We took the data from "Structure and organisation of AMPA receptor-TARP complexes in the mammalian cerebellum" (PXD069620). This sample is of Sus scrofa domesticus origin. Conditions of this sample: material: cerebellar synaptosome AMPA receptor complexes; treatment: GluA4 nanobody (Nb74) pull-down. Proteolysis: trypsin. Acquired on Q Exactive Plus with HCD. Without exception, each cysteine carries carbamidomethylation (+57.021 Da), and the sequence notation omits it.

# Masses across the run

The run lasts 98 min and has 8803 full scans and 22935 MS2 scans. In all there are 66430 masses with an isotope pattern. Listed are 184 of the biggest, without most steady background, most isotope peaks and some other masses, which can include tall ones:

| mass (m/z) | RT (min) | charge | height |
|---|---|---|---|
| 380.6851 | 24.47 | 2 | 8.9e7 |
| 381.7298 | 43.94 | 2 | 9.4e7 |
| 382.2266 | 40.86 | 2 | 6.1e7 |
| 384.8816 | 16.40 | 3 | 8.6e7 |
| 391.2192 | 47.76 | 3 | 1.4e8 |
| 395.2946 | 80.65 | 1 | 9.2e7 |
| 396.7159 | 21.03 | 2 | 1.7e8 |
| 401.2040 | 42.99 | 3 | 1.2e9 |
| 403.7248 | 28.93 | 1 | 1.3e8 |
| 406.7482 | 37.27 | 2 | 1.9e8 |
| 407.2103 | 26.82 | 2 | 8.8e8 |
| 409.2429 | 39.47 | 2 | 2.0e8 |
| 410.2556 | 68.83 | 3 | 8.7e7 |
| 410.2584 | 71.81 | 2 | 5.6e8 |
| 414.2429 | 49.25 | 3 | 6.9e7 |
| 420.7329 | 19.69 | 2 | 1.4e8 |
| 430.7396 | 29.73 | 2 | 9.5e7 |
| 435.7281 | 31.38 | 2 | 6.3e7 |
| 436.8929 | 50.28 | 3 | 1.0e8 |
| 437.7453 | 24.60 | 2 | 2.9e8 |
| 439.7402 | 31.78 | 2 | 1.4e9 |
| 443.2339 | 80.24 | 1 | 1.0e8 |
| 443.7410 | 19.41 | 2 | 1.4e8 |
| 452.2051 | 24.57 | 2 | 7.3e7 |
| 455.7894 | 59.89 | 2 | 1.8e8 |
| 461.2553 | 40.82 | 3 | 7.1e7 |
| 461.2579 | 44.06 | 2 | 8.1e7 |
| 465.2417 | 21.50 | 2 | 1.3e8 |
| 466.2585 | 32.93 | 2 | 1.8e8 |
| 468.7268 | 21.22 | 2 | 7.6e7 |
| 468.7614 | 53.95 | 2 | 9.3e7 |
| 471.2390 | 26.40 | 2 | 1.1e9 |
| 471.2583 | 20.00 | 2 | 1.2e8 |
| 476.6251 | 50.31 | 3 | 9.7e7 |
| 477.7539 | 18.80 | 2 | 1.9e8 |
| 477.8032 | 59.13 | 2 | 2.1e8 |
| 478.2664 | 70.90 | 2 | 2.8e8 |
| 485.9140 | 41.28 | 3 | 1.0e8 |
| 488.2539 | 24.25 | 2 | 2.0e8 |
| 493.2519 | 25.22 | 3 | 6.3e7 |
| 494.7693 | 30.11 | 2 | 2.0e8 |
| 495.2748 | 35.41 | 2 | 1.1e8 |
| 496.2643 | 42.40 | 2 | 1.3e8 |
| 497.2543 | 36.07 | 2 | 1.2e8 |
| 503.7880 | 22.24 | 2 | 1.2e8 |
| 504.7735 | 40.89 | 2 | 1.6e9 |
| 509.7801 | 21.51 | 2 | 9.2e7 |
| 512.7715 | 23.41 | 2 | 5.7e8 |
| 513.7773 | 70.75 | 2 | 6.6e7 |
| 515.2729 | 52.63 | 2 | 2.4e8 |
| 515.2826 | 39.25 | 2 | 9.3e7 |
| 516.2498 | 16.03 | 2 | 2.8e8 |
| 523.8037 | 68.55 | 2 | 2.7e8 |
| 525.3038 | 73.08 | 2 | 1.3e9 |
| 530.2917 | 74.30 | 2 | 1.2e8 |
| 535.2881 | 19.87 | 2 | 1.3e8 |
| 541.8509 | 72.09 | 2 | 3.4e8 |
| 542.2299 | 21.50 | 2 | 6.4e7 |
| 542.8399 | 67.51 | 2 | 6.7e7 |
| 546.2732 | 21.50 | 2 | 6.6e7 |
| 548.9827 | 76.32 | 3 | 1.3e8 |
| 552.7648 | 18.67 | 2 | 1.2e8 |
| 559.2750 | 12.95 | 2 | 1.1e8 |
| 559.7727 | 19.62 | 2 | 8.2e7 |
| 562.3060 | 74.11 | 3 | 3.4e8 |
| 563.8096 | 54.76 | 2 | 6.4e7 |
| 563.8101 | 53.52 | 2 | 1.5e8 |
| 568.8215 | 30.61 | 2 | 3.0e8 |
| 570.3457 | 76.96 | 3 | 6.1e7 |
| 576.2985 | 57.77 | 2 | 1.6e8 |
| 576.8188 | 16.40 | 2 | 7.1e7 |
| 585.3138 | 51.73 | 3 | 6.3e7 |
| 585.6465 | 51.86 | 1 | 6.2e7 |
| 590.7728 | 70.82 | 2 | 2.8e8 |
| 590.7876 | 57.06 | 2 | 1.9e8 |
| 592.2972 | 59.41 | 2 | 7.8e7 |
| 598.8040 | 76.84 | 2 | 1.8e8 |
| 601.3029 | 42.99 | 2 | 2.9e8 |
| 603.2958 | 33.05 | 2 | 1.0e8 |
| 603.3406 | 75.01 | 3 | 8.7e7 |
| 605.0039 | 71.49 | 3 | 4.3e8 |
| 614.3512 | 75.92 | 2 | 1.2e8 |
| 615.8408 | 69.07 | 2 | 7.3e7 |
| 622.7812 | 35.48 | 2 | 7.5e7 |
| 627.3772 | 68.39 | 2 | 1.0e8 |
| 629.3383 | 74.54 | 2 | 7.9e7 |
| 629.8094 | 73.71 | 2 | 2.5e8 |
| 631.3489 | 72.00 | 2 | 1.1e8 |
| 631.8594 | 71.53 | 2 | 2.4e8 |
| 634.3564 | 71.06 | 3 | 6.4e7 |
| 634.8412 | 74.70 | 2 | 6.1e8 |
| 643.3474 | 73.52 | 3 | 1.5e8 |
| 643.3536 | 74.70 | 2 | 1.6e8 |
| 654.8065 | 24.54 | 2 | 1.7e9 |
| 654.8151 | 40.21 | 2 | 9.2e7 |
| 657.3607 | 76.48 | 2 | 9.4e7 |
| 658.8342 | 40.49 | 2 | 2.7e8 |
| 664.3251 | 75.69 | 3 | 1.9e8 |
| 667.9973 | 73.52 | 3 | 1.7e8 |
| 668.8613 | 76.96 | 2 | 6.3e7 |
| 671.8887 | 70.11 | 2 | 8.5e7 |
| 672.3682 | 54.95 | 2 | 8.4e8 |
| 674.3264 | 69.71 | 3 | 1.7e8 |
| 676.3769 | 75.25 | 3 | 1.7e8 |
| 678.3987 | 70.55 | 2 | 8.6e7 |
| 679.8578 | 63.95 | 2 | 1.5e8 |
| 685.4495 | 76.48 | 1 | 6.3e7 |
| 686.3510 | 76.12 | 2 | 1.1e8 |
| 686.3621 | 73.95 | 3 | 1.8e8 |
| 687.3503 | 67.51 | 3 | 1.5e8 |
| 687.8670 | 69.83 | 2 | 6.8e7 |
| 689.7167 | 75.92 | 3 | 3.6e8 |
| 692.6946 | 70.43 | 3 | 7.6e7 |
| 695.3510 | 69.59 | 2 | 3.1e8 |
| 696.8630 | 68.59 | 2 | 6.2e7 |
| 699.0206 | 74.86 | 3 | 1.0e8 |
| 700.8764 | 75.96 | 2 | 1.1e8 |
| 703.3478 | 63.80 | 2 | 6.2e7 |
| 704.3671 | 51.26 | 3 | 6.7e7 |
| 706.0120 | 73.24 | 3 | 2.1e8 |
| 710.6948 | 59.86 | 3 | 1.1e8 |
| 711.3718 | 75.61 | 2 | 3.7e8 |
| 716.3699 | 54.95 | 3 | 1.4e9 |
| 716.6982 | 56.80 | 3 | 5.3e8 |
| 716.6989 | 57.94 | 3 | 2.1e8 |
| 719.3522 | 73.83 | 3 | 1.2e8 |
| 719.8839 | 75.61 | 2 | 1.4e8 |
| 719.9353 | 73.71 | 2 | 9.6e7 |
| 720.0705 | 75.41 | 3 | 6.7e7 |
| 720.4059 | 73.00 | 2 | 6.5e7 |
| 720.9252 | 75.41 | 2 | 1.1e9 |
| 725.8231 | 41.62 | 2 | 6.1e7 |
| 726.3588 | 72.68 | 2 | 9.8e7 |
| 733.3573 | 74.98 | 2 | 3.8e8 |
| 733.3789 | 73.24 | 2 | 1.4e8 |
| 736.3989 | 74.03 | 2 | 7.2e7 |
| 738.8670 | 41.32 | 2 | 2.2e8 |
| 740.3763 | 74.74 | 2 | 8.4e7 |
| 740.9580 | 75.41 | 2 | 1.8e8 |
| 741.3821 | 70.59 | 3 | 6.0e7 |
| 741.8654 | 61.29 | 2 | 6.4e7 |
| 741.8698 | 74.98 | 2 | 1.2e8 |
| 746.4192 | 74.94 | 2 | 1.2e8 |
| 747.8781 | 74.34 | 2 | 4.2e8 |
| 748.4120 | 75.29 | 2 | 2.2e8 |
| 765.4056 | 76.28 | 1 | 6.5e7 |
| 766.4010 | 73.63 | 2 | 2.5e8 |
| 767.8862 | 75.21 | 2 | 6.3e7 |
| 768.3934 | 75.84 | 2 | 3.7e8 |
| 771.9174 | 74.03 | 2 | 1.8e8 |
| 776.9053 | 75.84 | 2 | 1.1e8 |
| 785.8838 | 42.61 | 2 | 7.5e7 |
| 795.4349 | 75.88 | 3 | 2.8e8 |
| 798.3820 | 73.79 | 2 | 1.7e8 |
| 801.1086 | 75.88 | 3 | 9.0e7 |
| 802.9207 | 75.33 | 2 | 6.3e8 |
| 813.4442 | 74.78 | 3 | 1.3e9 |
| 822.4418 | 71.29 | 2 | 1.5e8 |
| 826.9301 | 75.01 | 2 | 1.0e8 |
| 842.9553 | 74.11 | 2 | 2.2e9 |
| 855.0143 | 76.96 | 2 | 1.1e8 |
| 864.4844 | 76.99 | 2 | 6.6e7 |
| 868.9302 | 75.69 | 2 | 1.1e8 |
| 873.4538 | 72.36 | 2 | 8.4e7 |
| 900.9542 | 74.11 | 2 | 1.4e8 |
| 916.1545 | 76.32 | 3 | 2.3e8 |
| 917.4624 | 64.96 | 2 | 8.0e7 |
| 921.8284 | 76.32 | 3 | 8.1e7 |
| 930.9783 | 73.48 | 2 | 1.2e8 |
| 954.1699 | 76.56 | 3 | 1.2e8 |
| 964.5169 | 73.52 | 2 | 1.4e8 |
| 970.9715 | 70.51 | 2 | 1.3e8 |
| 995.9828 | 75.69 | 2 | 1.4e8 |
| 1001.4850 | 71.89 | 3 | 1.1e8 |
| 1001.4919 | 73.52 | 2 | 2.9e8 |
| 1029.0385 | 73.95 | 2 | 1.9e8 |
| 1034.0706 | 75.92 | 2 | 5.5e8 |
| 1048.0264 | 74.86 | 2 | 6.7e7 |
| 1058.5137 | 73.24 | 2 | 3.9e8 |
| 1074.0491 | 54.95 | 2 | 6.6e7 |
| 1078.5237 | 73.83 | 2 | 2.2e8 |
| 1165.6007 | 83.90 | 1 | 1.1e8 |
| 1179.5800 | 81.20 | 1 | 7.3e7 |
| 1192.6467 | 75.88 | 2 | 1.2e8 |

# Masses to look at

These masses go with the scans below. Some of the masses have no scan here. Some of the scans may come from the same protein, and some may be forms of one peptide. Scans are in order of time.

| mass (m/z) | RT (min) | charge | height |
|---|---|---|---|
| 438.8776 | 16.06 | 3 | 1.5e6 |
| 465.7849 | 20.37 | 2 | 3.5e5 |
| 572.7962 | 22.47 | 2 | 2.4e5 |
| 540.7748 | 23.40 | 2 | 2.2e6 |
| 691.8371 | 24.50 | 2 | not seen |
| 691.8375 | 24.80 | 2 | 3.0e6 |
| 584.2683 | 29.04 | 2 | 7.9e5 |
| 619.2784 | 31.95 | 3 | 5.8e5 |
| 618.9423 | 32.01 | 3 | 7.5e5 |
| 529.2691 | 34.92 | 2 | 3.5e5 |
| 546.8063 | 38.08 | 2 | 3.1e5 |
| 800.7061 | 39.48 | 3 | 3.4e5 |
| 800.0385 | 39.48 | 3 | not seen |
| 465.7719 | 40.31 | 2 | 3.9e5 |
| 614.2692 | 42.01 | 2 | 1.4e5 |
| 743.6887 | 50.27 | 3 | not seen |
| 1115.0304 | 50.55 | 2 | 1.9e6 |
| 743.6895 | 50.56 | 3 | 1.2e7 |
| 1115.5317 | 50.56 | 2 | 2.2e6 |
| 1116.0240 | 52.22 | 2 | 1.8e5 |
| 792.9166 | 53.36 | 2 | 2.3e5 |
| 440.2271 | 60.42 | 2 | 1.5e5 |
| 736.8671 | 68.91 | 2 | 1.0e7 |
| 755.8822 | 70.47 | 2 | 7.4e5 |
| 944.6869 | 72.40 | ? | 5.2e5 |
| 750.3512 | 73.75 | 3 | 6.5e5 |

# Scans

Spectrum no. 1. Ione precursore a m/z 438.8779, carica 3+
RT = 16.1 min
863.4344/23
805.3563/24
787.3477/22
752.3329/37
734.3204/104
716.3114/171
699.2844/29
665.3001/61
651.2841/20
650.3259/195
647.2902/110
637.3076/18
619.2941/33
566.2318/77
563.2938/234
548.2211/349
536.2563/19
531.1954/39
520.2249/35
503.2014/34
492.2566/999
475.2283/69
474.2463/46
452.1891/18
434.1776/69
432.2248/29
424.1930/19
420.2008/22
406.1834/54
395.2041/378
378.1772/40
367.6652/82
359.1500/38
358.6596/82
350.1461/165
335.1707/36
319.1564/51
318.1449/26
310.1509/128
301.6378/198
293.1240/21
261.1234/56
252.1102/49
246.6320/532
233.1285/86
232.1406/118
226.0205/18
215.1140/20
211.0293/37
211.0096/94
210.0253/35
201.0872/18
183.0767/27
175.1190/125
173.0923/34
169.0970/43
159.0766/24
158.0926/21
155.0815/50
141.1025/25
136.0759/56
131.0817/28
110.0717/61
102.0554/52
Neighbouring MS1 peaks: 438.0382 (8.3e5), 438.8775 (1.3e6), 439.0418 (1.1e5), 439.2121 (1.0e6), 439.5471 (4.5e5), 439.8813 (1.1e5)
What each peak is: y1 +R (175.1190), y2 +G (232.1406), y3 +Y (395.2041), y4 +P (492.2566), y4^2 (246.6320), y5 +A (563.2938), y6 +S (650.3259), y8 +NV (863.4344), y8^2 (432.2248), b2 +EA (201.0872), b4 +NH (452.1891), b5 +N (566.2318), b6 +V (665.3001), b7 +S (752.3329), y1-17 (158.0926), y2-17 (215.1140), y3-17 (378.1772), y4-18 (474.2463), y4-17 (475.2283), b2-18 (183.0767), b4-18 (434.1776), b5-18 (548.2211), b6-18 (647.2902), b7-18 (734.3204), b7-18^2 (367.6652), b8-18 (805.3563), a1 (102.0554), a2 (173.0923), a4 (424.1930), a6 (637.3076), int SA-28 (131.0817), int AP-28 (141.1025), int SA (159.0766), int AP (169.0970), int PY-28 (233.1285), int NH (252.1102), int PY (261.1234), int PYG (318.1449), immonium H (110.0717), immonium Y (136.0759)
Peptide: EANHNVSAPYGR 99%

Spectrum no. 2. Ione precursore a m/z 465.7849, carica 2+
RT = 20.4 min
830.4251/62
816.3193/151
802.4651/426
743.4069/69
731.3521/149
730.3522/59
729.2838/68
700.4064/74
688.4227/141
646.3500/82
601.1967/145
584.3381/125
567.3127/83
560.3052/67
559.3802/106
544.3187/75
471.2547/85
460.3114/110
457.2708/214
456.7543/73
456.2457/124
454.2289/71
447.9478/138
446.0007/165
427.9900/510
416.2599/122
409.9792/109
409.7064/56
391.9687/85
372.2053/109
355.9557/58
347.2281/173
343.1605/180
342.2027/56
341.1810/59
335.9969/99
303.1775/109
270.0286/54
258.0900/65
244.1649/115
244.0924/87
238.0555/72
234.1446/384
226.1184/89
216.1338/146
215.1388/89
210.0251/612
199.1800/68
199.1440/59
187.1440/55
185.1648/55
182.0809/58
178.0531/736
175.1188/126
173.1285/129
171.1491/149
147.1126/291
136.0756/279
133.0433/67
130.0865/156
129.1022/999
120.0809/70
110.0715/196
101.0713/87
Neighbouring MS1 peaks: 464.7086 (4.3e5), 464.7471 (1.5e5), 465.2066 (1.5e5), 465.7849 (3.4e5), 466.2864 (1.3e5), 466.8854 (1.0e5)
What each peak is: y1 +K (147.1126), y2 +S (234.1446), y3 +L (347.2281), y4 +L (460.3114), y5 +V (559.3802), y6 +E (688.4227), y7 +N (802.4651), b4 (471.2547), b5 +L (584.3381), y1-18 (129.1022), y1-17 (130.0865), y2-18 (216.1338), b2-17 (226.1184), b4-17 (454.2289), b5-17 (567.3127), precursor-17^2 (457.2708), int EVL (342.2027), int NEV (343.1605), int NEVL (456.2457)
Peptide: KNEVLLSK 99%

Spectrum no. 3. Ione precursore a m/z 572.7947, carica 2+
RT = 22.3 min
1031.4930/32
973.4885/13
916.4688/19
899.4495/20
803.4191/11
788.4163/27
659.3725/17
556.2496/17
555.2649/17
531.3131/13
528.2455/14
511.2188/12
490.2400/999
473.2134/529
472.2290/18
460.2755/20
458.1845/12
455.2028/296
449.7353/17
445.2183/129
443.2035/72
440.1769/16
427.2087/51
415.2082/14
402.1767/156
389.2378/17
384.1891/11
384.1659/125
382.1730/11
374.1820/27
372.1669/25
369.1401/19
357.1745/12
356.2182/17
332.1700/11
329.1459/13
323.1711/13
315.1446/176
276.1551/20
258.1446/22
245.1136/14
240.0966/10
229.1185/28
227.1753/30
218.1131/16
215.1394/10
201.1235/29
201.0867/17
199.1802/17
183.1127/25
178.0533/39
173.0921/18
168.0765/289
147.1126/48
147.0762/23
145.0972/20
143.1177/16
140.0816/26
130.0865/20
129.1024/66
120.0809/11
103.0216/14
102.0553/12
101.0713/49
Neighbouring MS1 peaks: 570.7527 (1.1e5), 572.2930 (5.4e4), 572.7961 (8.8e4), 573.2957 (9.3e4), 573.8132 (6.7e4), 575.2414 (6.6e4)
What each peak is: y1 +K (147.1126), y2 +E (276.1551), y3 +L (389.2378), y4 +A (460.2755), y5 +A (531.3131), y6 +Q (659.3725), y7 +E (788.4163), y8 +Q (916.4688), y9 +D (1031.4930), b2 +LD (229.1185), b3 +Q (357.1745), y1-18 (129.1024), y1-17 (130.0865), y2-18 (258.1446), y8-17 (899.4495), y8-18^2 (449.7353), a2 (201.1235), immonium Q (101.0713), immonium E (102.0553)
Peptide: LDQEQAALEK 90%

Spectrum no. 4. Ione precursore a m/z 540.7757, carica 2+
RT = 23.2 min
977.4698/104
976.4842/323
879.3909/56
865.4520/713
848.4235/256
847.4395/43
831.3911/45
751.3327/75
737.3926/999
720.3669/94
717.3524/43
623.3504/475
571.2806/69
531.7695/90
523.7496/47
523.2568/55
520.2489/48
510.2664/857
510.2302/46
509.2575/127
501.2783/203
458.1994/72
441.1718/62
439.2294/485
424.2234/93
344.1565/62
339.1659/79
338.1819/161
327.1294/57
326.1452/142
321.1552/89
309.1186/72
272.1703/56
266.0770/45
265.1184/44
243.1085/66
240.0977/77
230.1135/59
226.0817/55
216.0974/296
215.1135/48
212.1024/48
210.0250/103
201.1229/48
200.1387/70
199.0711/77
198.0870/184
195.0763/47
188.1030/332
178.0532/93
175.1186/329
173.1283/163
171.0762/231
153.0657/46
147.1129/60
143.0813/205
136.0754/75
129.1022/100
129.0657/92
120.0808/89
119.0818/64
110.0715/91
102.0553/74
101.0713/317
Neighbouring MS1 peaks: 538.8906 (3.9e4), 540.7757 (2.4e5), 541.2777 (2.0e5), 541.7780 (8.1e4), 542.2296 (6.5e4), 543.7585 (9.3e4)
What each peak is: y1 +R (175.1186), y2 +Y (338.1819), y3 +T (439.2294), y4 +A (510.2664), y5 +L (623.3504), y6 +N (737.3926), y7 +Q (865.4520), b2 +NT (216.0974), b3 +Q (344.1565), b4 +N (458.1994), b5 +L (571.2806), y2-17 (321.1552), y6-17 (720.3669), y7-18 (847.4395), y7-17 (848.4235), y7-18^2 (424.2234), b2-18 (198.0870), b2-17 (199.0711), b3-18 (326.1452), b3-17 (327.1294), b4-17 (441.1718), a2 (188.1030), precursor-18^2 (531.7695), int TQ-18 (212.1024), int QN-28 (215.1135), int TQ (230.1135), int QN (243.1085), int TY (265.1184), immonium Q (101.0713), immonium Y (136.0754)
Peptide: NTQNLATYR 99%

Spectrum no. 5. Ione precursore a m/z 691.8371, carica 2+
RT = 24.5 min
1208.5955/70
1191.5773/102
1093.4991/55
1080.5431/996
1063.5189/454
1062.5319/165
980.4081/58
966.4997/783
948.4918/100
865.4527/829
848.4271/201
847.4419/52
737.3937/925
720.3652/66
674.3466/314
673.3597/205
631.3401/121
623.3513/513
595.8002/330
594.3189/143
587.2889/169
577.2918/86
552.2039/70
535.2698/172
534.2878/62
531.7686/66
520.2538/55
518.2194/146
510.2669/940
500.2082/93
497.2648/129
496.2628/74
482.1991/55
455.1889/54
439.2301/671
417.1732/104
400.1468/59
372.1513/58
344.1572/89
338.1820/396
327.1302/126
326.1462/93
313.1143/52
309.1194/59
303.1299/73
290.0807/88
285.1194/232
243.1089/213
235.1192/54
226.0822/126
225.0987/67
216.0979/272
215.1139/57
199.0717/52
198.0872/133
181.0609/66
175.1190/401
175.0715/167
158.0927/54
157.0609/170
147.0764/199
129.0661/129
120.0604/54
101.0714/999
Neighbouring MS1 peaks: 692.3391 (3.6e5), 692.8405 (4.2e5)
Against scan 4, the neutral mass is about 302.12 Da heavier. Shared peaks include scan 4's y1, y2, y3, y4, y5, y6 and y7. Shifted by that mass: that scan's b2 to 518.2194 (b5 here).
What each peak is: y1 +R (175.1190), y2 +Y (338.1820), y3 +T (439.2301), y4 +A (510.2669), y5 +L (623.3513), y6 +N (737.3937), y7 +Q (865.4527), y8 +T (966.4997), y9 +N (1080.5431), y10 +Q (1208.5955), b2 +SS (175.0715), b3 +Q (303.1299), b4 +N (417.1732), b5 +T (518.2194), y1-17 (158.0927), y6-17 (720.3652), y7-18 (847.4419), y7-17 (848.4271), y8-18 (948.4918), y9-18 (1062.5319), y9-17 (1063.5189), y9-18^2 (531.7686), y10-17 (1191.5773), y10-18^2 (595.8002), b2-18 (157.0609), b3-18 (285.1194), b4-17 (400.1468), b5-18 (500.2082), a2 (147.0764), int SQ-18 (198.0872), int QN-28 (215.1139), int SQ (216.0979), int QN (243.1089), int QNT-18 (326.1462), int QNT (344.1572), immonium Q (101.0714)
Peptide: SSQNTQNLATYR 99%

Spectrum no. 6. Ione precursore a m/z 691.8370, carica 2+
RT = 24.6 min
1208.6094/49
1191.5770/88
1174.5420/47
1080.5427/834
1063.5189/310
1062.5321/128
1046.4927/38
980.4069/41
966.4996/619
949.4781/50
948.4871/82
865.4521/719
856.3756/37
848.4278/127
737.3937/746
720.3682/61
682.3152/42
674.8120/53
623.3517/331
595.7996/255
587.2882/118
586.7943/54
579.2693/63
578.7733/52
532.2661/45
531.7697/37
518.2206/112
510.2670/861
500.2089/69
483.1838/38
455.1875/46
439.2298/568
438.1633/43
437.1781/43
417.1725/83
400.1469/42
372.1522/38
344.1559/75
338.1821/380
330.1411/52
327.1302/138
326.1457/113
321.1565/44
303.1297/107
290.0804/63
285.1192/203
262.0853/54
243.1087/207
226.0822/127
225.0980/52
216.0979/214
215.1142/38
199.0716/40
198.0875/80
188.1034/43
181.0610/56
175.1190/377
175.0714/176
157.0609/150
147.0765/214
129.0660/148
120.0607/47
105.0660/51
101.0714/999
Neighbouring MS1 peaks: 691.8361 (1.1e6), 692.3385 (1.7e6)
The same precursor as scan 5 and at about the same time. Shared peaks include scan 5's y3, y4, y5, y6, y7, y8, y9 and y10.
What each peak is: y1 +R (175.1190), y2 +Y (338.1821), y3 +T (439.2298), y4 +A (510.2670), y5 +L (623.3517), y6 +N (737.3937), y7 +Q (865.4521), y8 +T (966.4996), y9 +N (1080.5427), y10 +Q (1208.6094), b2 +SS (175.0714), b3 +Q (303.1297), b4 +N (417.1725), b5 +T (518.2206), y2-17 (321.1565), y6-17 (720.3682), y7-17 (848.4278), y8-18 (948.4871), y8-17 (949.4781), y9-18 (1062.5321), y9-17 (1063.5189), y9-18^2 (531.7697), y9-17^2 (532.2661), y10-17 (1191.5770), y10-18^2 (595.7996), b2-18 (157.0609), b3-18 (285.1192), b4-17 (400.1469), b5-18 (500.2089), b8-17 (856.3756), a2 (147.0765), int SQ-28 (188.1034), int SQ-18 (198.0875), int QN-28 (215.1142), int SQ (216.0979), int QN (243.1087), int QNT-18 (326.1457), int SQN (330.1411), int QNT (344.1559), immonium Q (101.0714)
Peptide: SSQNTQNLATYR 99%

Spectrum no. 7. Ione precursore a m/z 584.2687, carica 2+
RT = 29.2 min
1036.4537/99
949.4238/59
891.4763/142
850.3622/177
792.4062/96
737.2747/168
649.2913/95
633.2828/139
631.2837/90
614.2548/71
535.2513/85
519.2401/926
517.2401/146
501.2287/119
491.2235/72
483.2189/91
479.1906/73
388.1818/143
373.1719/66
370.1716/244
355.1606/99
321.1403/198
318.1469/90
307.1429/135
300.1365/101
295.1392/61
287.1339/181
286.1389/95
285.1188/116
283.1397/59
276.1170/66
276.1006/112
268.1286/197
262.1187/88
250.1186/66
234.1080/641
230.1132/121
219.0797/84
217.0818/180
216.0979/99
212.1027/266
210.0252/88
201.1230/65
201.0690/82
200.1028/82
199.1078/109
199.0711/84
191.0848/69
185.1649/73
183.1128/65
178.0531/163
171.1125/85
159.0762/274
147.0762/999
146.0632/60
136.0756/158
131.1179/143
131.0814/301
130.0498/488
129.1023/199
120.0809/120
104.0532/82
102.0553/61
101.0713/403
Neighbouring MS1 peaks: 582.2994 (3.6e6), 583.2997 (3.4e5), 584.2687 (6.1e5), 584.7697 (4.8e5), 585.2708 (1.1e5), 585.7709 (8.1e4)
What each peak is: y1 +Q (147.0762), y2 +S (234.1080), y3 +S (321.1403), y5 +PT (519.2401), y6 +N (633.2828), b2 +SA (159.0762), b3 +Q (287.1339), b4 +T (388.1818), b5 +F (535.2513), b6 +N (649.2913), y1-17 (130.0498), y2-18 (216.0979), y2-17 (217.0818), y5-18 (501.2287), b4-18 (370.1716), b5-18 (517.2401), b6-18 (631.2837), a2 (131.0814), int PT-28 (171.1125), int PT (199.1078), int AQ (200.1028), int NP (212.1027), int QT (230.1132), int FN (262.1187), int PTS-18 (268.1286), int TSS (276.1170), int PTS (286.1389), int PTSS (373.1719), int QTFN (491.2235), immonium Q (101.0713), immonium F (120.0809)
Peptide: SAQTFNPTSSQ 99%

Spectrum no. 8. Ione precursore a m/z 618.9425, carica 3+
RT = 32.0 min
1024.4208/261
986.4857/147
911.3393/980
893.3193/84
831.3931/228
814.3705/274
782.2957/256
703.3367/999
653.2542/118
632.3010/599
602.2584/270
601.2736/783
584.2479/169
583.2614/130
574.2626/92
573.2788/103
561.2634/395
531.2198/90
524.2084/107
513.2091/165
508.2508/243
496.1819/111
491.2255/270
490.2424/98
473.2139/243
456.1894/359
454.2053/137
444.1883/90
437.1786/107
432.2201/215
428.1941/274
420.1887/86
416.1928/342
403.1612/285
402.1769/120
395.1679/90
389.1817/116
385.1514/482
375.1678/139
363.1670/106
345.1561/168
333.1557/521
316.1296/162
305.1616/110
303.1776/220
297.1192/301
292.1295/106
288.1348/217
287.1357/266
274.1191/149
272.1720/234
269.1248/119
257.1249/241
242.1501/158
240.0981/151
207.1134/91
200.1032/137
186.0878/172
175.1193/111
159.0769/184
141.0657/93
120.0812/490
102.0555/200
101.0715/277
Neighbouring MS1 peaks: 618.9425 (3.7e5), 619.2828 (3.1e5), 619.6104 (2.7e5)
What each peak is: y1 +R (175.1193), y2 +Q (303.1776), y3 +E (432.2201), y4 +E (561.2634), y5 +A (632.3010), y6 +A (703.3367), y7 +Q (831.3931), b4 (395.1679), b5 +E (524.2084), b6 +E (653.2542), b7 +E (782.2957), b8 +E (911.3393), b9 +L (1024.4208), y7-17 (814.3705), b3-18 (240.0981), b8-18 (893.3193), a2 (159.0769), immonium Q (101.0715), immonium E (102.0555)
Peptide: ADAHEEEELQAAEEQR 99%

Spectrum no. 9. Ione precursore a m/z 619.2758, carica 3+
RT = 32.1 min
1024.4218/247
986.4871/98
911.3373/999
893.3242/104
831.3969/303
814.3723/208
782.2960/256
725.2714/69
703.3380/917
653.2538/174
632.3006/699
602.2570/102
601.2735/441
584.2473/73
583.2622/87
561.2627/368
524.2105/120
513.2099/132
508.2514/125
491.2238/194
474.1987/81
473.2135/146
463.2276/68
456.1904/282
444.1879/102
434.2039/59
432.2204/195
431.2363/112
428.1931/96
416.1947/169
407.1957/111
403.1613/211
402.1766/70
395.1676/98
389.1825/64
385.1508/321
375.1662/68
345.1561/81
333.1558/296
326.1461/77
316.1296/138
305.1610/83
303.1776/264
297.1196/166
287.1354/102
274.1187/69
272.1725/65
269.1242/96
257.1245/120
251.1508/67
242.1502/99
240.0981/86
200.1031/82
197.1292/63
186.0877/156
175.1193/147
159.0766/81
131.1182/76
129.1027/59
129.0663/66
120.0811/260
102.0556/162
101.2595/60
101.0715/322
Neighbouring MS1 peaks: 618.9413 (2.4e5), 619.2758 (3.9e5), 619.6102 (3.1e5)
What each peak is: y1 +R (175.1193), y2 +Q (303.1776), y3 +E (432.2204), y4 +E (561.2627), y5 +A (632.3006), y6 +A (703.3380), y7 +Q (831.3969), b4 (395.1676), b5 +E (524.2105), b6 +E (653.2538), b7 +E (782.2960), b8 +E (911.3373), b9 +L (1024.4218), y7-17 (814.3723), y7-18^2 (407.1957), b3-18 (240.0981), b8-18 (893.3242), a2 (159.0766), int QA (200.1031), int LQ (242.1502), immonium Q (101.0715), immonium E (102.0556)
Peptide: ADAHEEEELQAAEEQR picked at isotope +1 99%

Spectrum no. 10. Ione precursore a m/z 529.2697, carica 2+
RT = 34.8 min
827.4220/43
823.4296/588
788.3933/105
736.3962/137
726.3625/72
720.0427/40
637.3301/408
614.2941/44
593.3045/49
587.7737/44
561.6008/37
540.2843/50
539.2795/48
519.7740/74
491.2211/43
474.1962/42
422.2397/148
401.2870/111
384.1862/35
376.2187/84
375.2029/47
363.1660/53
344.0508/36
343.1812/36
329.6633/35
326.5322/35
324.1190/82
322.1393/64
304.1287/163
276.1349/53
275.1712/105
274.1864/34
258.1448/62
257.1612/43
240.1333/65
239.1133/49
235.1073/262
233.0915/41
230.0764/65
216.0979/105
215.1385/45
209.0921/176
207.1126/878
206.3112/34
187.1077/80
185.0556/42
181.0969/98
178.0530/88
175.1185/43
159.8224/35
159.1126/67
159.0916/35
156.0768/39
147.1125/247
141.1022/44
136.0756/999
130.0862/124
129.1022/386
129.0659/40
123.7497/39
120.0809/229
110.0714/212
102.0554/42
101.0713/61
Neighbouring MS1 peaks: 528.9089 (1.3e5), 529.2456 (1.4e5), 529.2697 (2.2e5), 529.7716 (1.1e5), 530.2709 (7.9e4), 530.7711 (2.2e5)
What each peak is: y1 +K (147.1125), y2 +Q (275.1712), y3 +F (422.2397), y5 +SQ (637.3301), y6 +V (736.3962), y7 +S (823.4296), b2 +AY (235.1073), b3 +S (322.1393), y1-18 (129.1022), y1-17 (130.0862), y2-18 (257.1612), y2-17 (258.1448), b3-18 (304.1287), a2 (207.1126), int SV-28 (159.1126), int SV (187.1077), int SQ (216.0979), int QF (276.1349), int SQF (363.1660), int SQFQ (491.2211), immonium Q (101.0713), immonium F (120.0809), immonium Y (136.0756)
Peptide: AYSVSQFQK 99%

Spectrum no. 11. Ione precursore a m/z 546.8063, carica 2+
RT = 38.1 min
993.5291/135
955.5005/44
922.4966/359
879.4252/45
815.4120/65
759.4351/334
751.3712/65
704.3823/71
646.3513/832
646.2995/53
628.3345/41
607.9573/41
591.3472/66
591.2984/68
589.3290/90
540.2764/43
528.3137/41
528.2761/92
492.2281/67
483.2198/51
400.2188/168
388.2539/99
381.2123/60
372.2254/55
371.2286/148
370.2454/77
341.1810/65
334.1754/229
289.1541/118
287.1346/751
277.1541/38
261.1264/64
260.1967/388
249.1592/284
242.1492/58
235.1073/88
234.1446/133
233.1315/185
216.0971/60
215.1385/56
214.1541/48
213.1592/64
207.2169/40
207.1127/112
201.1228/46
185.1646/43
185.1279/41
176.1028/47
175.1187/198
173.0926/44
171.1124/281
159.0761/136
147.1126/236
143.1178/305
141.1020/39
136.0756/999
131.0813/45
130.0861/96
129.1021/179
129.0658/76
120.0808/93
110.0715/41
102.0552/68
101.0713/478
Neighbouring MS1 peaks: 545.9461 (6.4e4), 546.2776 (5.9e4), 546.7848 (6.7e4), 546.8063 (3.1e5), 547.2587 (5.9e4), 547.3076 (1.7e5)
What each peak is: y1 +K (147.1126), y2 +I (260.1967), y5 +SQN (589.3290), y6 +G (646.3513), y7 +L (759.4351), y8 +Y (922.4966), y9 +A (993.5291), b2 +VA (171.1124), b3 +Y (334.1754), y1-18 (129.1021), y1-17 (130.0861), y6-18 (628.3345), a2 (143.1178), int AY-28 (207.1127), int SQ (216.0971), int AY (235.1073), int YL-28 (249.1592), int YL (277.1541), immonium Q (101.0713), immonium Y (136.0756)
Peptide: VAYLGSQNIK 85%; VAYLGSNQIK 10%
The order of two neighbouring residues is in doubt.

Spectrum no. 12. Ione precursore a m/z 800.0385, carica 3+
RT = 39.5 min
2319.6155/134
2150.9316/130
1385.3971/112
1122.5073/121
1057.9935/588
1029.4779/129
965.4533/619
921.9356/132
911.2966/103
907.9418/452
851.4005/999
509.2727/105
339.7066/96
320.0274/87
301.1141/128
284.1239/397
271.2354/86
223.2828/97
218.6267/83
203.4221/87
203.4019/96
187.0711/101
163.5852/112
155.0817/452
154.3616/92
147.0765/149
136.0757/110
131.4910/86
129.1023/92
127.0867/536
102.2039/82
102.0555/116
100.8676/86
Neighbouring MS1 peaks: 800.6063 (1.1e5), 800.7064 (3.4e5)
What each peak is: y14^2 (851.4005), y15^2 +L (907.9418), y16^2 +D (965.4533), y17^2 +Q (1029.4779), y18^2 +G (1057.9935), y19^2 +E (1122.5073), b2 +GP (155.0817), b3 +E (284.1239), y1-18 (129.1023), a2 (127.0867), int EG (187.0711), int GQD (301.1141), immonium E (102.0555)
Peptide: GPEGQDLPEVETREDEEQNVK 90%

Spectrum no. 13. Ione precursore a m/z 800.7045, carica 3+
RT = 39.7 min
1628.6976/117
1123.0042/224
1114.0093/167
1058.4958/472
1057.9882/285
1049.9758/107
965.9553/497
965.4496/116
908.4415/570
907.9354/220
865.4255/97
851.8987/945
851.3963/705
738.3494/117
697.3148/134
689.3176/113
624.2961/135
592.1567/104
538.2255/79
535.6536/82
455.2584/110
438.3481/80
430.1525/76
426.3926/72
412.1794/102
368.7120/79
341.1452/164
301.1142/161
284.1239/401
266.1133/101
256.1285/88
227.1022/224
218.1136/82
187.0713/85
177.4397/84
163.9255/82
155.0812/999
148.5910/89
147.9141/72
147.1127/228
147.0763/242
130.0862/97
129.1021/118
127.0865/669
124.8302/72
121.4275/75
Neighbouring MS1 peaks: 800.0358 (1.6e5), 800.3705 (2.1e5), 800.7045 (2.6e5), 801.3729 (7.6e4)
What each peak is: y1 +K (147.1127), y10^2 (624.2961), y12^2 +VE (738.3494), y14^2 +PE (851.3963), y15^2 +L (907.9354), y16^2 +D (965.4496), y18^2 +GQ (1057.9882), b2 +GP (155.0812), b3 +E (284.1239), b4 +G (341.1452), b7 +QDL (697.3148), y1-18 (129.1021), y1-17 (130.0862), y19-17^2 (1114.0093), b3-18 (266.1133), a2 (127.0865), a3 (256.1285), int EG (187.0713), int PE (227.1022), int GQD (301.1142), int PEGQ (412.1794), y14^2+i (851.8987), y15^2+i (908.4415), y16^2+i (965.9553), y18^2+i (1058.4958)
Peptide: GPEGQDLPEVETREDEEQNVK picked at isotope +2 85%

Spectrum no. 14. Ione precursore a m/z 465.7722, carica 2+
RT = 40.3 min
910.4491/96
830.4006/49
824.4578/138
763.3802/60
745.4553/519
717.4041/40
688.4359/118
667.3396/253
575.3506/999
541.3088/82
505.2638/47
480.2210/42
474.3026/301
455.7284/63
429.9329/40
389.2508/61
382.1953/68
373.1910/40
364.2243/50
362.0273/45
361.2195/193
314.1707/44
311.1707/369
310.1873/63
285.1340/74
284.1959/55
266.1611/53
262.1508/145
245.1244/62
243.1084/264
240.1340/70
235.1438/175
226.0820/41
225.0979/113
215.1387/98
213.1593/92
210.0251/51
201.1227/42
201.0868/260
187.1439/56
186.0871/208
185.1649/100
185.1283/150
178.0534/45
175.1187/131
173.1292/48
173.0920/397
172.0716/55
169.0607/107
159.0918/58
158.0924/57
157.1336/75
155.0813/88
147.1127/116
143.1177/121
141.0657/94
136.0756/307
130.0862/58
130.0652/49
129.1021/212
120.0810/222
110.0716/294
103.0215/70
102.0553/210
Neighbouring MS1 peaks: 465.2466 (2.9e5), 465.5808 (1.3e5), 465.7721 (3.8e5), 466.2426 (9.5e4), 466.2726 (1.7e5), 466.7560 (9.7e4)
What each peak is: y1 +R (175.1187), y2 +S (262.1508), y3 +V (361.2195), y4 +L (474.3026), y5 +T (575.3506), y6 +L (688.4359), y7 +G (745.4553), b2 +AN (186.0871), b3 +G (243.1084), y2-17 (245.1244), y7-18^2 (364.2243), b2-17 (169.0607), b3-18 (225.0979), b3-17 (226.0820), a2 (158.0924)
Peptide: ANGLTLVSR 99%

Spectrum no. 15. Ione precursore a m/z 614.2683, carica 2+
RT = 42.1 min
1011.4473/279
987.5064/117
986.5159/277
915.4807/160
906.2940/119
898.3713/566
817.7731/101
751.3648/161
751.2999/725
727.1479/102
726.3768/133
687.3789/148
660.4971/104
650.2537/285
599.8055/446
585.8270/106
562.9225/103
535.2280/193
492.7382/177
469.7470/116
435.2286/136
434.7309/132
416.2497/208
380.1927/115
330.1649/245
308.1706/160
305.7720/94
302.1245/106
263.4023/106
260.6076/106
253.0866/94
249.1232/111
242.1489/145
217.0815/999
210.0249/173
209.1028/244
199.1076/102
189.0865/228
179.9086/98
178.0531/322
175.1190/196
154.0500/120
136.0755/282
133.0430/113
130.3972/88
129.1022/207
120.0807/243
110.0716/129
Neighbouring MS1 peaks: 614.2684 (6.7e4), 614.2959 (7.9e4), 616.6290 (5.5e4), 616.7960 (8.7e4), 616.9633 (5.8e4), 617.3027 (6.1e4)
What each peak is: y1 +R (175.1190), y4 +AEC (535.2280), y5 +D (650.2537), y6 +T (751.2999), y7 +F (898.3713), y8 +L (1011.4473), b2 +SE (217.0815), b3 +L (330.1649), a2 (189.0865), int FT (249.1232), immonium F (120.0807), immonium C(cam) (133.0430)
Peptide: SELFTDAECR 99%

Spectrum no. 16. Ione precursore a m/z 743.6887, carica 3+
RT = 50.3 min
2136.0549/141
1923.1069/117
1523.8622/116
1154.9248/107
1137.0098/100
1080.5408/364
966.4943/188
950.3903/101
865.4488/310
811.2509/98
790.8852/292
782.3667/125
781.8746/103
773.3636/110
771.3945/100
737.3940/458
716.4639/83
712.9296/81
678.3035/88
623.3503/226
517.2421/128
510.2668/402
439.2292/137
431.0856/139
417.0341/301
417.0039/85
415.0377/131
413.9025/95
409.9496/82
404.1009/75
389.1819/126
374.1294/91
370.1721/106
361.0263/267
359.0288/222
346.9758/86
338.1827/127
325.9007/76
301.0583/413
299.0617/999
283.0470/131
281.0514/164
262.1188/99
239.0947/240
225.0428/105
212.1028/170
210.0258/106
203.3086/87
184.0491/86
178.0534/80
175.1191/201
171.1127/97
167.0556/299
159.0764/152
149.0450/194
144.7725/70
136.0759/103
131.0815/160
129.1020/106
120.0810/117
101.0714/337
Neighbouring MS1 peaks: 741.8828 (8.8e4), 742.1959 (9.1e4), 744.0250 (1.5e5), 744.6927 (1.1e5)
Compared with scan 5, the neutral mass is about 846.38 Da heavier. The peaks in common include scan 5's y2, y3, y4, y5, y6, y7, y8 and y9.
What each peak is: y1 +R (175.1191), y2 +Y (338.1827), y3 +T (439.2292), y4 +A (510.2668), y5 +L (623.3503), y6 +N (737.3940), y7 +Q (865.4488), y8 +T (966.4943), y9 +N (1080.5408), y14^2 (790.8852), b2 +SA (159.0764), y14-18^2 (781.8746), y14-17^2 (782.3667), b4-18 (370.1721), b5-18 (517.2421), a2 (131.0815), immonium Q (101.0714), immonium F (120.0810), immonium Y (136.0759)
Peptide: SAQTFNPTSSQNTQNLATYR 99%

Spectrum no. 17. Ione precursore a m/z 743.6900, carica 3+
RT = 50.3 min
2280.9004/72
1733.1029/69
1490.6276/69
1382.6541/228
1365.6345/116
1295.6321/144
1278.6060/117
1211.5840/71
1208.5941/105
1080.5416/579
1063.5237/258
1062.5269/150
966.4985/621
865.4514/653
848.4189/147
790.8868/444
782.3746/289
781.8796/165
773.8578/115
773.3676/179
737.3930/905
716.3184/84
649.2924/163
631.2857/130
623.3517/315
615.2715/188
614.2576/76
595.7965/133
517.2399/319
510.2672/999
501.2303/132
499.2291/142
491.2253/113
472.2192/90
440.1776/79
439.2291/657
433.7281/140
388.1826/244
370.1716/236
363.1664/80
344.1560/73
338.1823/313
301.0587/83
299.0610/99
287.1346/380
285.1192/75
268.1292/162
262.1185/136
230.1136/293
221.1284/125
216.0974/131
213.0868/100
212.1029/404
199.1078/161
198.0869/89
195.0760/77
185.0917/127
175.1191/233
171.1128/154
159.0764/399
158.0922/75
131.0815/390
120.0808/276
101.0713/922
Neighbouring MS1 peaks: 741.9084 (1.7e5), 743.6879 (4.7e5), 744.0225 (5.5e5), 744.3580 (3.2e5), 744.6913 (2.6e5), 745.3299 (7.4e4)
The same precursor as scan 16 and at about the same time. Recurring here: that scan's y3, y4, y5, y6, y7, y8, y9 and y14^2.
What each peak is: y1 +R (175.1191), y2 +Y (338.1823), y3 +T (439.2291), y4 +A (510.2672), y5 +L (623.3517), y6 +N (737.3930), y7 +Q (865.4514), y8 +T (966.4985), y9 +N (1080.5416), y10 +Q (1208.5941), y11 +S (1295.6321), y12 +S (1382.6541), y14^2 +PT (790.8868), b2 +SA (159.0764), b3 +Q (287.1346), b4 +T (388.1826), b6 +FN (649.2924), y1-17 (158.0922), y7-17 (848.4189), y9-18 (1062.5269), y9-17 (1063.5237), y10-18^2 (595.7965), y11-17 (1278.6060), y12-17 (1365.6345), y14-18^2 (781.8796), y14-17^2 (782.3746), b4-18 (370.1716), b5-18 (517.2399), b6-18 (631.2857), a2 (131.0815), int PT-28 (171.1128), int SQ-18 (198.0869), int PT (199.1078), int NP (212.1029), int SQ (216.0974), int QT (230.1136), int FN (262.1185), int QNT (344.1560), int TFN (363.1664), int QTFN (491.2253), int PTSSQ (501.2303), int PTSSQN (615.2715), immonium Q (101.0713), immonium F (120.0808)
Peptide: SAQTFNPTSSQNTQNLATYR 99%

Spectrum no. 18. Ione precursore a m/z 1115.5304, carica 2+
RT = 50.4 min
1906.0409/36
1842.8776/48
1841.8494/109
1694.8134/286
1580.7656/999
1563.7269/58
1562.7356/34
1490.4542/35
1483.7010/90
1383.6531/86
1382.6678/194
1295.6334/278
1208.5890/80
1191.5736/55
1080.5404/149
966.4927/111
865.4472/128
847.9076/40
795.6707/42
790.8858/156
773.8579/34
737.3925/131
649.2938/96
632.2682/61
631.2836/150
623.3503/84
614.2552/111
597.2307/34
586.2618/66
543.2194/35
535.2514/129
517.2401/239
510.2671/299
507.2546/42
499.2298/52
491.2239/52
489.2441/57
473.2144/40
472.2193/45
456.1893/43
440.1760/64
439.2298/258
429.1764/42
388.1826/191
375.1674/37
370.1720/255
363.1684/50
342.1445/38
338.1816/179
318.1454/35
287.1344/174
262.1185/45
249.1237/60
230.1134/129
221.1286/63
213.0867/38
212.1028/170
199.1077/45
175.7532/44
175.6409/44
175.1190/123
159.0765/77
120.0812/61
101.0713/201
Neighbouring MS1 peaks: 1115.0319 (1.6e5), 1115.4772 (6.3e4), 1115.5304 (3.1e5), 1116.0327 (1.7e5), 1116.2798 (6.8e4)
What each peak is: y1 +R (175.1190), y2 +Y (338.1816), y3 +T (439.2298), y4 +A (510.2671), y5 +L (623.3503), y6 +N (737.3925), y7 +Q (865.4472), y8 +T (966.4927), y9 +N (1080.5404), y11 +SQ (1295.6334), y12 +S (1382.6678), y13 +T (1483.7010), y14 +P (1580.7656), y14^2 (790.8858), y15 +N (1694.8134), y15^2 (847.9076), b2 +SA (159.0765), b3 +Q (287.1344), b4 +T (388.1826), b5 +F (535.2514), b6 +N (649.2938), y10-17 (1191.5736), y14-17 (1563.7269), b4-18 (370.1720), b5-18 (517.2401), b6-18 (631.2836), b6-17 (632.2682), a5 (507.2546), int PT (199.1077), int NP (212.1028), int TF-28 (221.1286), int QT (230.1134), int TF (249.1237), int FN (262.1185), int TFN (363.1684), int QTFN (491.2239), immonium Q (101.0713), immonium F (120.0812)
Peptide: SAQTFNPTSSQNTQNLATYR picked at isotope +1 99%

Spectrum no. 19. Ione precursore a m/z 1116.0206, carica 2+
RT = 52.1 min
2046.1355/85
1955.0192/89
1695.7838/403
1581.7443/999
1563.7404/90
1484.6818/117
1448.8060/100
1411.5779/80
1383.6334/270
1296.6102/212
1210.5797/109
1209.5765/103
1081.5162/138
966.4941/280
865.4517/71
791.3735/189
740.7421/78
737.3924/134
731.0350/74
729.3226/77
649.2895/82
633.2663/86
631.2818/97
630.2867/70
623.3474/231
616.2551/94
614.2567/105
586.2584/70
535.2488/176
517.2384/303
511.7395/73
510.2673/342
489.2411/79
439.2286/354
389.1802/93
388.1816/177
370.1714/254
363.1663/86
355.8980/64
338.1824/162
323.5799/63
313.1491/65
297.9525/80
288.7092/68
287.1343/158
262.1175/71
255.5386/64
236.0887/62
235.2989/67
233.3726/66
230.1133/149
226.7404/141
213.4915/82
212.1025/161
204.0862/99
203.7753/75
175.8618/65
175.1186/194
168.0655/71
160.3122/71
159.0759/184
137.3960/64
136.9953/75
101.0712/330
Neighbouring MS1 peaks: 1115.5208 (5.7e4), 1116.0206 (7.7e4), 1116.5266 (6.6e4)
What each peak is: y1 +R (175.1186), y2 +Y (338.1824), y3 +T (439.2286), y4 +A (510.2673), y5 +L (623.3474), y6 +N (737.3924), y7 +Q (865.4517), y8 +T (966.4941), y9 +N[+0.9840] (1081.5162), y10 +Q (1209.5765), y11 +S (1296.6102), y12 +S (1383.6334), y13 +T (1484.6818), y14 +P (1581.7443), y14^2 (791.3735), y15 +N (1695.7838), b2 +SA (159.0759), b3 +Q (287.1343), b4 +T (388.1816), b5 +F (535.2488), b6 +N (649.2895), y14-18 (1563.7404), b4-18 (370.1714), b5-18 (517.2384), b6-18 (631.2818), b7-17 (729.3226), int NP (212.1025), int QT (230.1133), int FN (262.1175), int NPT (313.1491), int TFN (363.1663), int PTSSQN[+0.9840] (616.2551), immonium Q (101.0712), y10+i (1210.5797)
Peptide: SAQTFNPTSSQN[+0.9840]TQNLATYR picked at isotope +1 90%

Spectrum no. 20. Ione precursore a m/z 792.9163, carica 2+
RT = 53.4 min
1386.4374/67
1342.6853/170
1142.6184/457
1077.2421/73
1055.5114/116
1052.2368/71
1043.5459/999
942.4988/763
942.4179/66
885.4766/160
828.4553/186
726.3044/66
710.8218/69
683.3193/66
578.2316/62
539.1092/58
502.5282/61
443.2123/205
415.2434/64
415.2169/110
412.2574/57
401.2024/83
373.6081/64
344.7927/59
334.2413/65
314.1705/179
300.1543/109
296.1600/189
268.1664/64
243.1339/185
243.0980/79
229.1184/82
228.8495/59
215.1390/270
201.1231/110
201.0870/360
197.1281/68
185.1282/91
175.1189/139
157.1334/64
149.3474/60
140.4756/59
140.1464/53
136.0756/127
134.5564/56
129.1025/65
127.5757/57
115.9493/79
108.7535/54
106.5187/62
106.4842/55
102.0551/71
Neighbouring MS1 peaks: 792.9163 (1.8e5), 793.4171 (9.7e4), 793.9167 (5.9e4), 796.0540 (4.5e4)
What each peak is: y1 +R (175.1189), y7 (828.4553), y8 +G (885.4766), y9 +G (942.4988), y10 +T (1043.5459), y11 +V (1142.6184), y13 +AE (1342.6853), b2 +EI (243.1339), b3 +A (314.1705), b4 +E (443.2123), b3-18 (296.1600), a1 (102.0551), a2 (215.1390), a4 (415.2169), int IA-28 (157.1334), int IA (185.1282), int PV (197.1281), int AE (201.0870), int VT (201.1231), int EV (229.1184), int AEV (300.1543), int AEVT (401.2024)
Peptide: EIAEVTGGPVNETLR 99%

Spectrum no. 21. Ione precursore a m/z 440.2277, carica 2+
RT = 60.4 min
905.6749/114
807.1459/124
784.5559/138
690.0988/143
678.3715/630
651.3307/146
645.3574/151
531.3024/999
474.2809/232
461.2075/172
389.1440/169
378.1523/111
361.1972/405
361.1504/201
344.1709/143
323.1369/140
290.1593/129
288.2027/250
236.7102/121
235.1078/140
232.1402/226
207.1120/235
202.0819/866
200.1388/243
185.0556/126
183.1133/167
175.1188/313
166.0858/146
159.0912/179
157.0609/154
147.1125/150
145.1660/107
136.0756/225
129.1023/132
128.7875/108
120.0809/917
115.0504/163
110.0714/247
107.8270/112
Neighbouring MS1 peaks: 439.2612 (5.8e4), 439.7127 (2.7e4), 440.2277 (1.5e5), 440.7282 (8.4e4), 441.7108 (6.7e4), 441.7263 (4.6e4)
What each peak is: y1 +R (175.1188), y2 +W (361.1972), y3 +I (474.2809), y4 +G (531.3024), y5 +F (678.3715), b2 +SN (202.0819), y2-17 (344.1709), b2-17 (185.0556), b4-17 (389.1440), immonium F (120.0809), immonium W (159.0912)
Peptide: SNFGIWR 98%

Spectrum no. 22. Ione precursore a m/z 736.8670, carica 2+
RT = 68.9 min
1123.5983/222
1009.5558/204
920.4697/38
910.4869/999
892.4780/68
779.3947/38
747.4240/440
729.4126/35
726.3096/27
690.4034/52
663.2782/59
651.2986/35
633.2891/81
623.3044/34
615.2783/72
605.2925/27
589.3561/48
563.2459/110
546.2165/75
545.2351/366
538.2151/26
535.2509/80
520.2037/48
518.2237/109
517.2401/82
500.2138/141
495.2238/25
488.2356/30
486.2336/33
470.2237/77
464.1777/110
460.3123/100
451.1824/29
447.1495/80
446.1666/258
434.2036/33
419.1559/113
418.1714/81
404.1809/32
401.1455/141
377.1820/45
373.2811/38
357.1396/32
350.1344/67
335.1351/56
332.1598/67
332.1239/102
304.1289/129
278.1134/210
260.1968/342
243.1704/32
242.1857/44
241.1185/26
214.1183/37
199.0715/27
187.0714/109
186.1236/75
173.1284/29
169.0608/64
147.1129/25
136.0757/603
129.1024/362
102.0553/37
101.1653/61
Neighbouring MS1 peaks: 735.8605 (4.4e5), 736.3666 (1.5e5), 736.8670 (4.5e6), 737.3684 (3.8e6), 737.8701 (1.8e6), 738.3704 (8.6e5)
What each peak is: y2 +KI (260.1968), y3 +I (373.2811), y4 +S (460.3123), y5 +E (589.3561), y6 +T (690.4034), y7 +G (747.4240), y8 +Y (910.4869), y9 +V (1009.5558), y10 +N (1123.5983), b2 +EG (187.0714), b3 +Y (350.1344), b4 +N (464.1777), b5 +V (563.2459), b6 +Y (726.3096), y2-18 (242.1857), y2-17 (243.1704), y7-18 (729.4126), y8-18 (892.4780), b2-18 (169.0608), b3-18 (332.1239), b4-18 (446.1666), b4-17 (447.1495), b5-18 (545.2351), b5-17 (546.2165), a1 (102.0553), a5 (535.2509), int NV-28 (186.1236), int NV (214.1183), int YN (278.1134), int GYN (335.1351), int YNV (377.1820), int GYNV (434.2036), int YGTE (451.1824), immonium Y (136.0757)
Peptide: EGYNVYGTESIKI 99%

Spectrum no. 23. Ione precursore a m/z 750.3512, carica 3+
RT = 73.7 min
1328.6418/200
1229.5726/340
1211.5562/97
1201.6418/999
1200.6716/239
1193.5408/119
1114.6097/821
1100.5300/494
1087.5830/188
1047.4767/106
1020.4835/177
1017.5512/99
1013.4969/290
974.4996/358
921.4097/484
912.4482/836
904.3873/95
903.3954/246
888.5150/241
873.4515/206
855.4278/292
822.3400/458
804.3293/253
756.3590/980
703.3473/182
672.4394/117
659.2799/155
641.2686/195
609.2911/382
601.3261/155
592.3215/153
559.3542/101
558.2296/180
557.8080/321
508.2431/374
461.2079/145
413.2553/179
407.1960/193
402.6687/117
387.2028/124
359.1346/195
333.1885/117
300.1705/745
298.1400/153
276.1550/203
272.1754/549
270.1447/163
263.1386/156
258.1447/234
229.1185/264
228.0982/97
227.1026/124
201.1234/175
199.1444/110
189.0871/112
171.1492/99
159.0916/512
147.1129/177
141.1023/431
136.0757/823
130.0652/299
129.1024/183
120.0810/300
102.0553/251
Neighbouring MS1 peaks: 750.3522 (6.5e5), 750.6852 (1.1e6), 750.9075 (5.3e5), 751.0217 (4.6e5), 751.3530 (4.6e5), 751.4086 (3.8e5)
What each peak is: y1 +K (147.1129), y2 +E (276.1550), y3 +M (407.1960), y4 +T (508.2431), y5 +T (609.2911), y6 +F (756.3590), y7 +V (855.4278), y8 +G (912.4482), y9 +T (1013.4969), y10 +S (1100.5300), y11 +E (1229.5726), y12 +V (1328.6418), b3 +WGD (359.1346), b6 +AGA (558.2296), b7 +T (659.2799), b8 +Y (822.3400), b9 +V (921.4097), b10 +V (1020.4835), y1-18 (129.1024), y2-18 (258.1447), y11-18 (1211.5562), b7-18 (641.2686), b8-18 (804.3293), b9-18 (903.3954), int VV-28 (171.1492), int ST (189.0871), int VV (199.1444), int VE-28 (201.1234), int VE (229.1185), int YV (263.1386), immonium E (102.0553), immonium F (120.0810), immonium Y (136.0757), immonium W (159.0916)
Peptide: WGDAGATYVVESTGVFTTMEK 99%
Further peaks fit a co-eluting peptide: WLLLTGISAQQNR, 2+, precursor 750.42. Ions: b2 (300.1705), b3 (413.2553), y6 (703.3473), y8 (873.4515), y9 (974.4996), y10 (1087.5830), y11 (1200.6716)

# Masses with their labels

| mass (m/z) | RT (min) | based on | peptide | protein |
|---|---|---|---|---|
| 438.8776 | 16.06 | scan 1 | EANHNVSAPYGR | CYFIP2 |
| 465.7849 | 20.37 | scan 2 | KNEVLLSK | CCDC93 |
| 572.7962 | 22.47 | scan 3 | LDQEQAALEK | CCDC93 |
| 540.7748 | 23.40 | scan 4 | NTQNLATYR | Glutamate receptor (A0A8D0V5X0) |
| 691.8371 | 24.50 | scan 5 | SSQNTQNLATYR | Glutamate receptor (A0A8D0V5X0) |
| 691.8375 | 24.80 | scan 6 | SSQNTQNLATYR | Glutamate receptor (A0A8D0V5X0) |
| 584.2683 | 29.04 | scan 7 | SAQTFNPTSSQ | Glutamate receptor (A0A8D0V5X0) |
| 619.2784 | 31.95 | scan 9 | ADAHEEEELQAAEEQR picked at isotope +1 | CCDC93 |
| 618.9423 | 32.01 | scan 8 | ADAHEEEELQAAEEQR | CCDC93 |
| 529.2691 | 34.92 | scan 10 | AYSVSQFQK | CCDC93 |
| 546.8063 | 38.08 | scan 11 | VAYLGSQNIK | Malonyl-CoA decarboxylase, mitochondrial (A0A480IDH9) |
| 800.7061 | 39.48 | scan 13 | GPEGQDLPEVETREDEEQNVK picked at isotope +2 | CCDC93 |
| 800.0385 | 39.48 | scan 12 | GPEGQDLPEVETREDEEQNVK | CCDC93 |
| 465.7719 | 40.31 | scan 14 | ANGLTLVSR | PPP2CA (or a close relative) |
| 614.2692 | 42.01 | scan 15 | SELFTDAECR | Malonyl-CoA decarboxylase, mitochondrial (A0A480IDH9) |
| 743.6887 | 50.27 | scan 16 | SAQTFNPTSSQNTQNLATYR | Glutamate receptor (A0A8D0V5X0) |
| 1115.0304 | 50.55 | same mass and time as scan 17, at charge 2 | SAQTFNPTSSQNTQNLATYR | Glutamate receptor (A0A8D0V5X0) |
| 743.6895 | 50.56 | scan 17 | SAQTFNPTSSQNTQNLATYR | Glutamate receptor (A0A8D0V5X0) |
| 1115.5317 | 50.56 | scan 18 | SAQTFNPTSSQNTQNLATYR picked at isotope +1 | Glutamate receptor (A0A8D0V5X0) |
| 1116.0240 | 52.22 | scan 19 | SAQTFNPTSSQN[+0.9840]TQNLATYR picked at isotope +1 | Glutamate receptor (A0A8D0V5X0) |
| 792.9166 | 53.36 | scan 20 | EIAEVTGGPVNETLR | Malonyl-CoA decarboxylase, mitochondrial (A0A480IDH9) |
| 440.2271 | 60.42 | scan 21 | SNFGIWR | MCCC2 |
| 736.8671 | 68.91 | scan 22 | EGYNVYGTESIKI | Glutamate receptor (A0A8D0V5X0) |
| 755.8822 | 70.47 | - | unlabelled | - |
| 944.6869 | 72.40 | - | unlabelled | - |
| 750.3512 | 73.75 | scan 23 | WGDAGATYVVESTGVFTTMEK | GAPDH |

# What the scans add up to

- Scans 2, 3, 8, 9, 10, 12 and 13: 5 peptides of Coiled-coil domain-containing protein 93 (CCDC93, A0A8D1REA9). These scans cover residues 6-26, 140-148, 243-258, 370-379 and 624-631 of its 637 residues.
- Scans 4, 5, 6, 7, 16, 17, 18, 19 and 22: 5 peptides of Glutamate receptor (A0A8D0V5X0). These scans cover residues 796-828 of its 828 residues.
- Scans 11, 15 and 20: 3 peptides of Malonyl-CoA decarboxylase, mitochondrial (A0A480IDH9). These scans cover residues 359-383 and 473-482 of its 500 residues.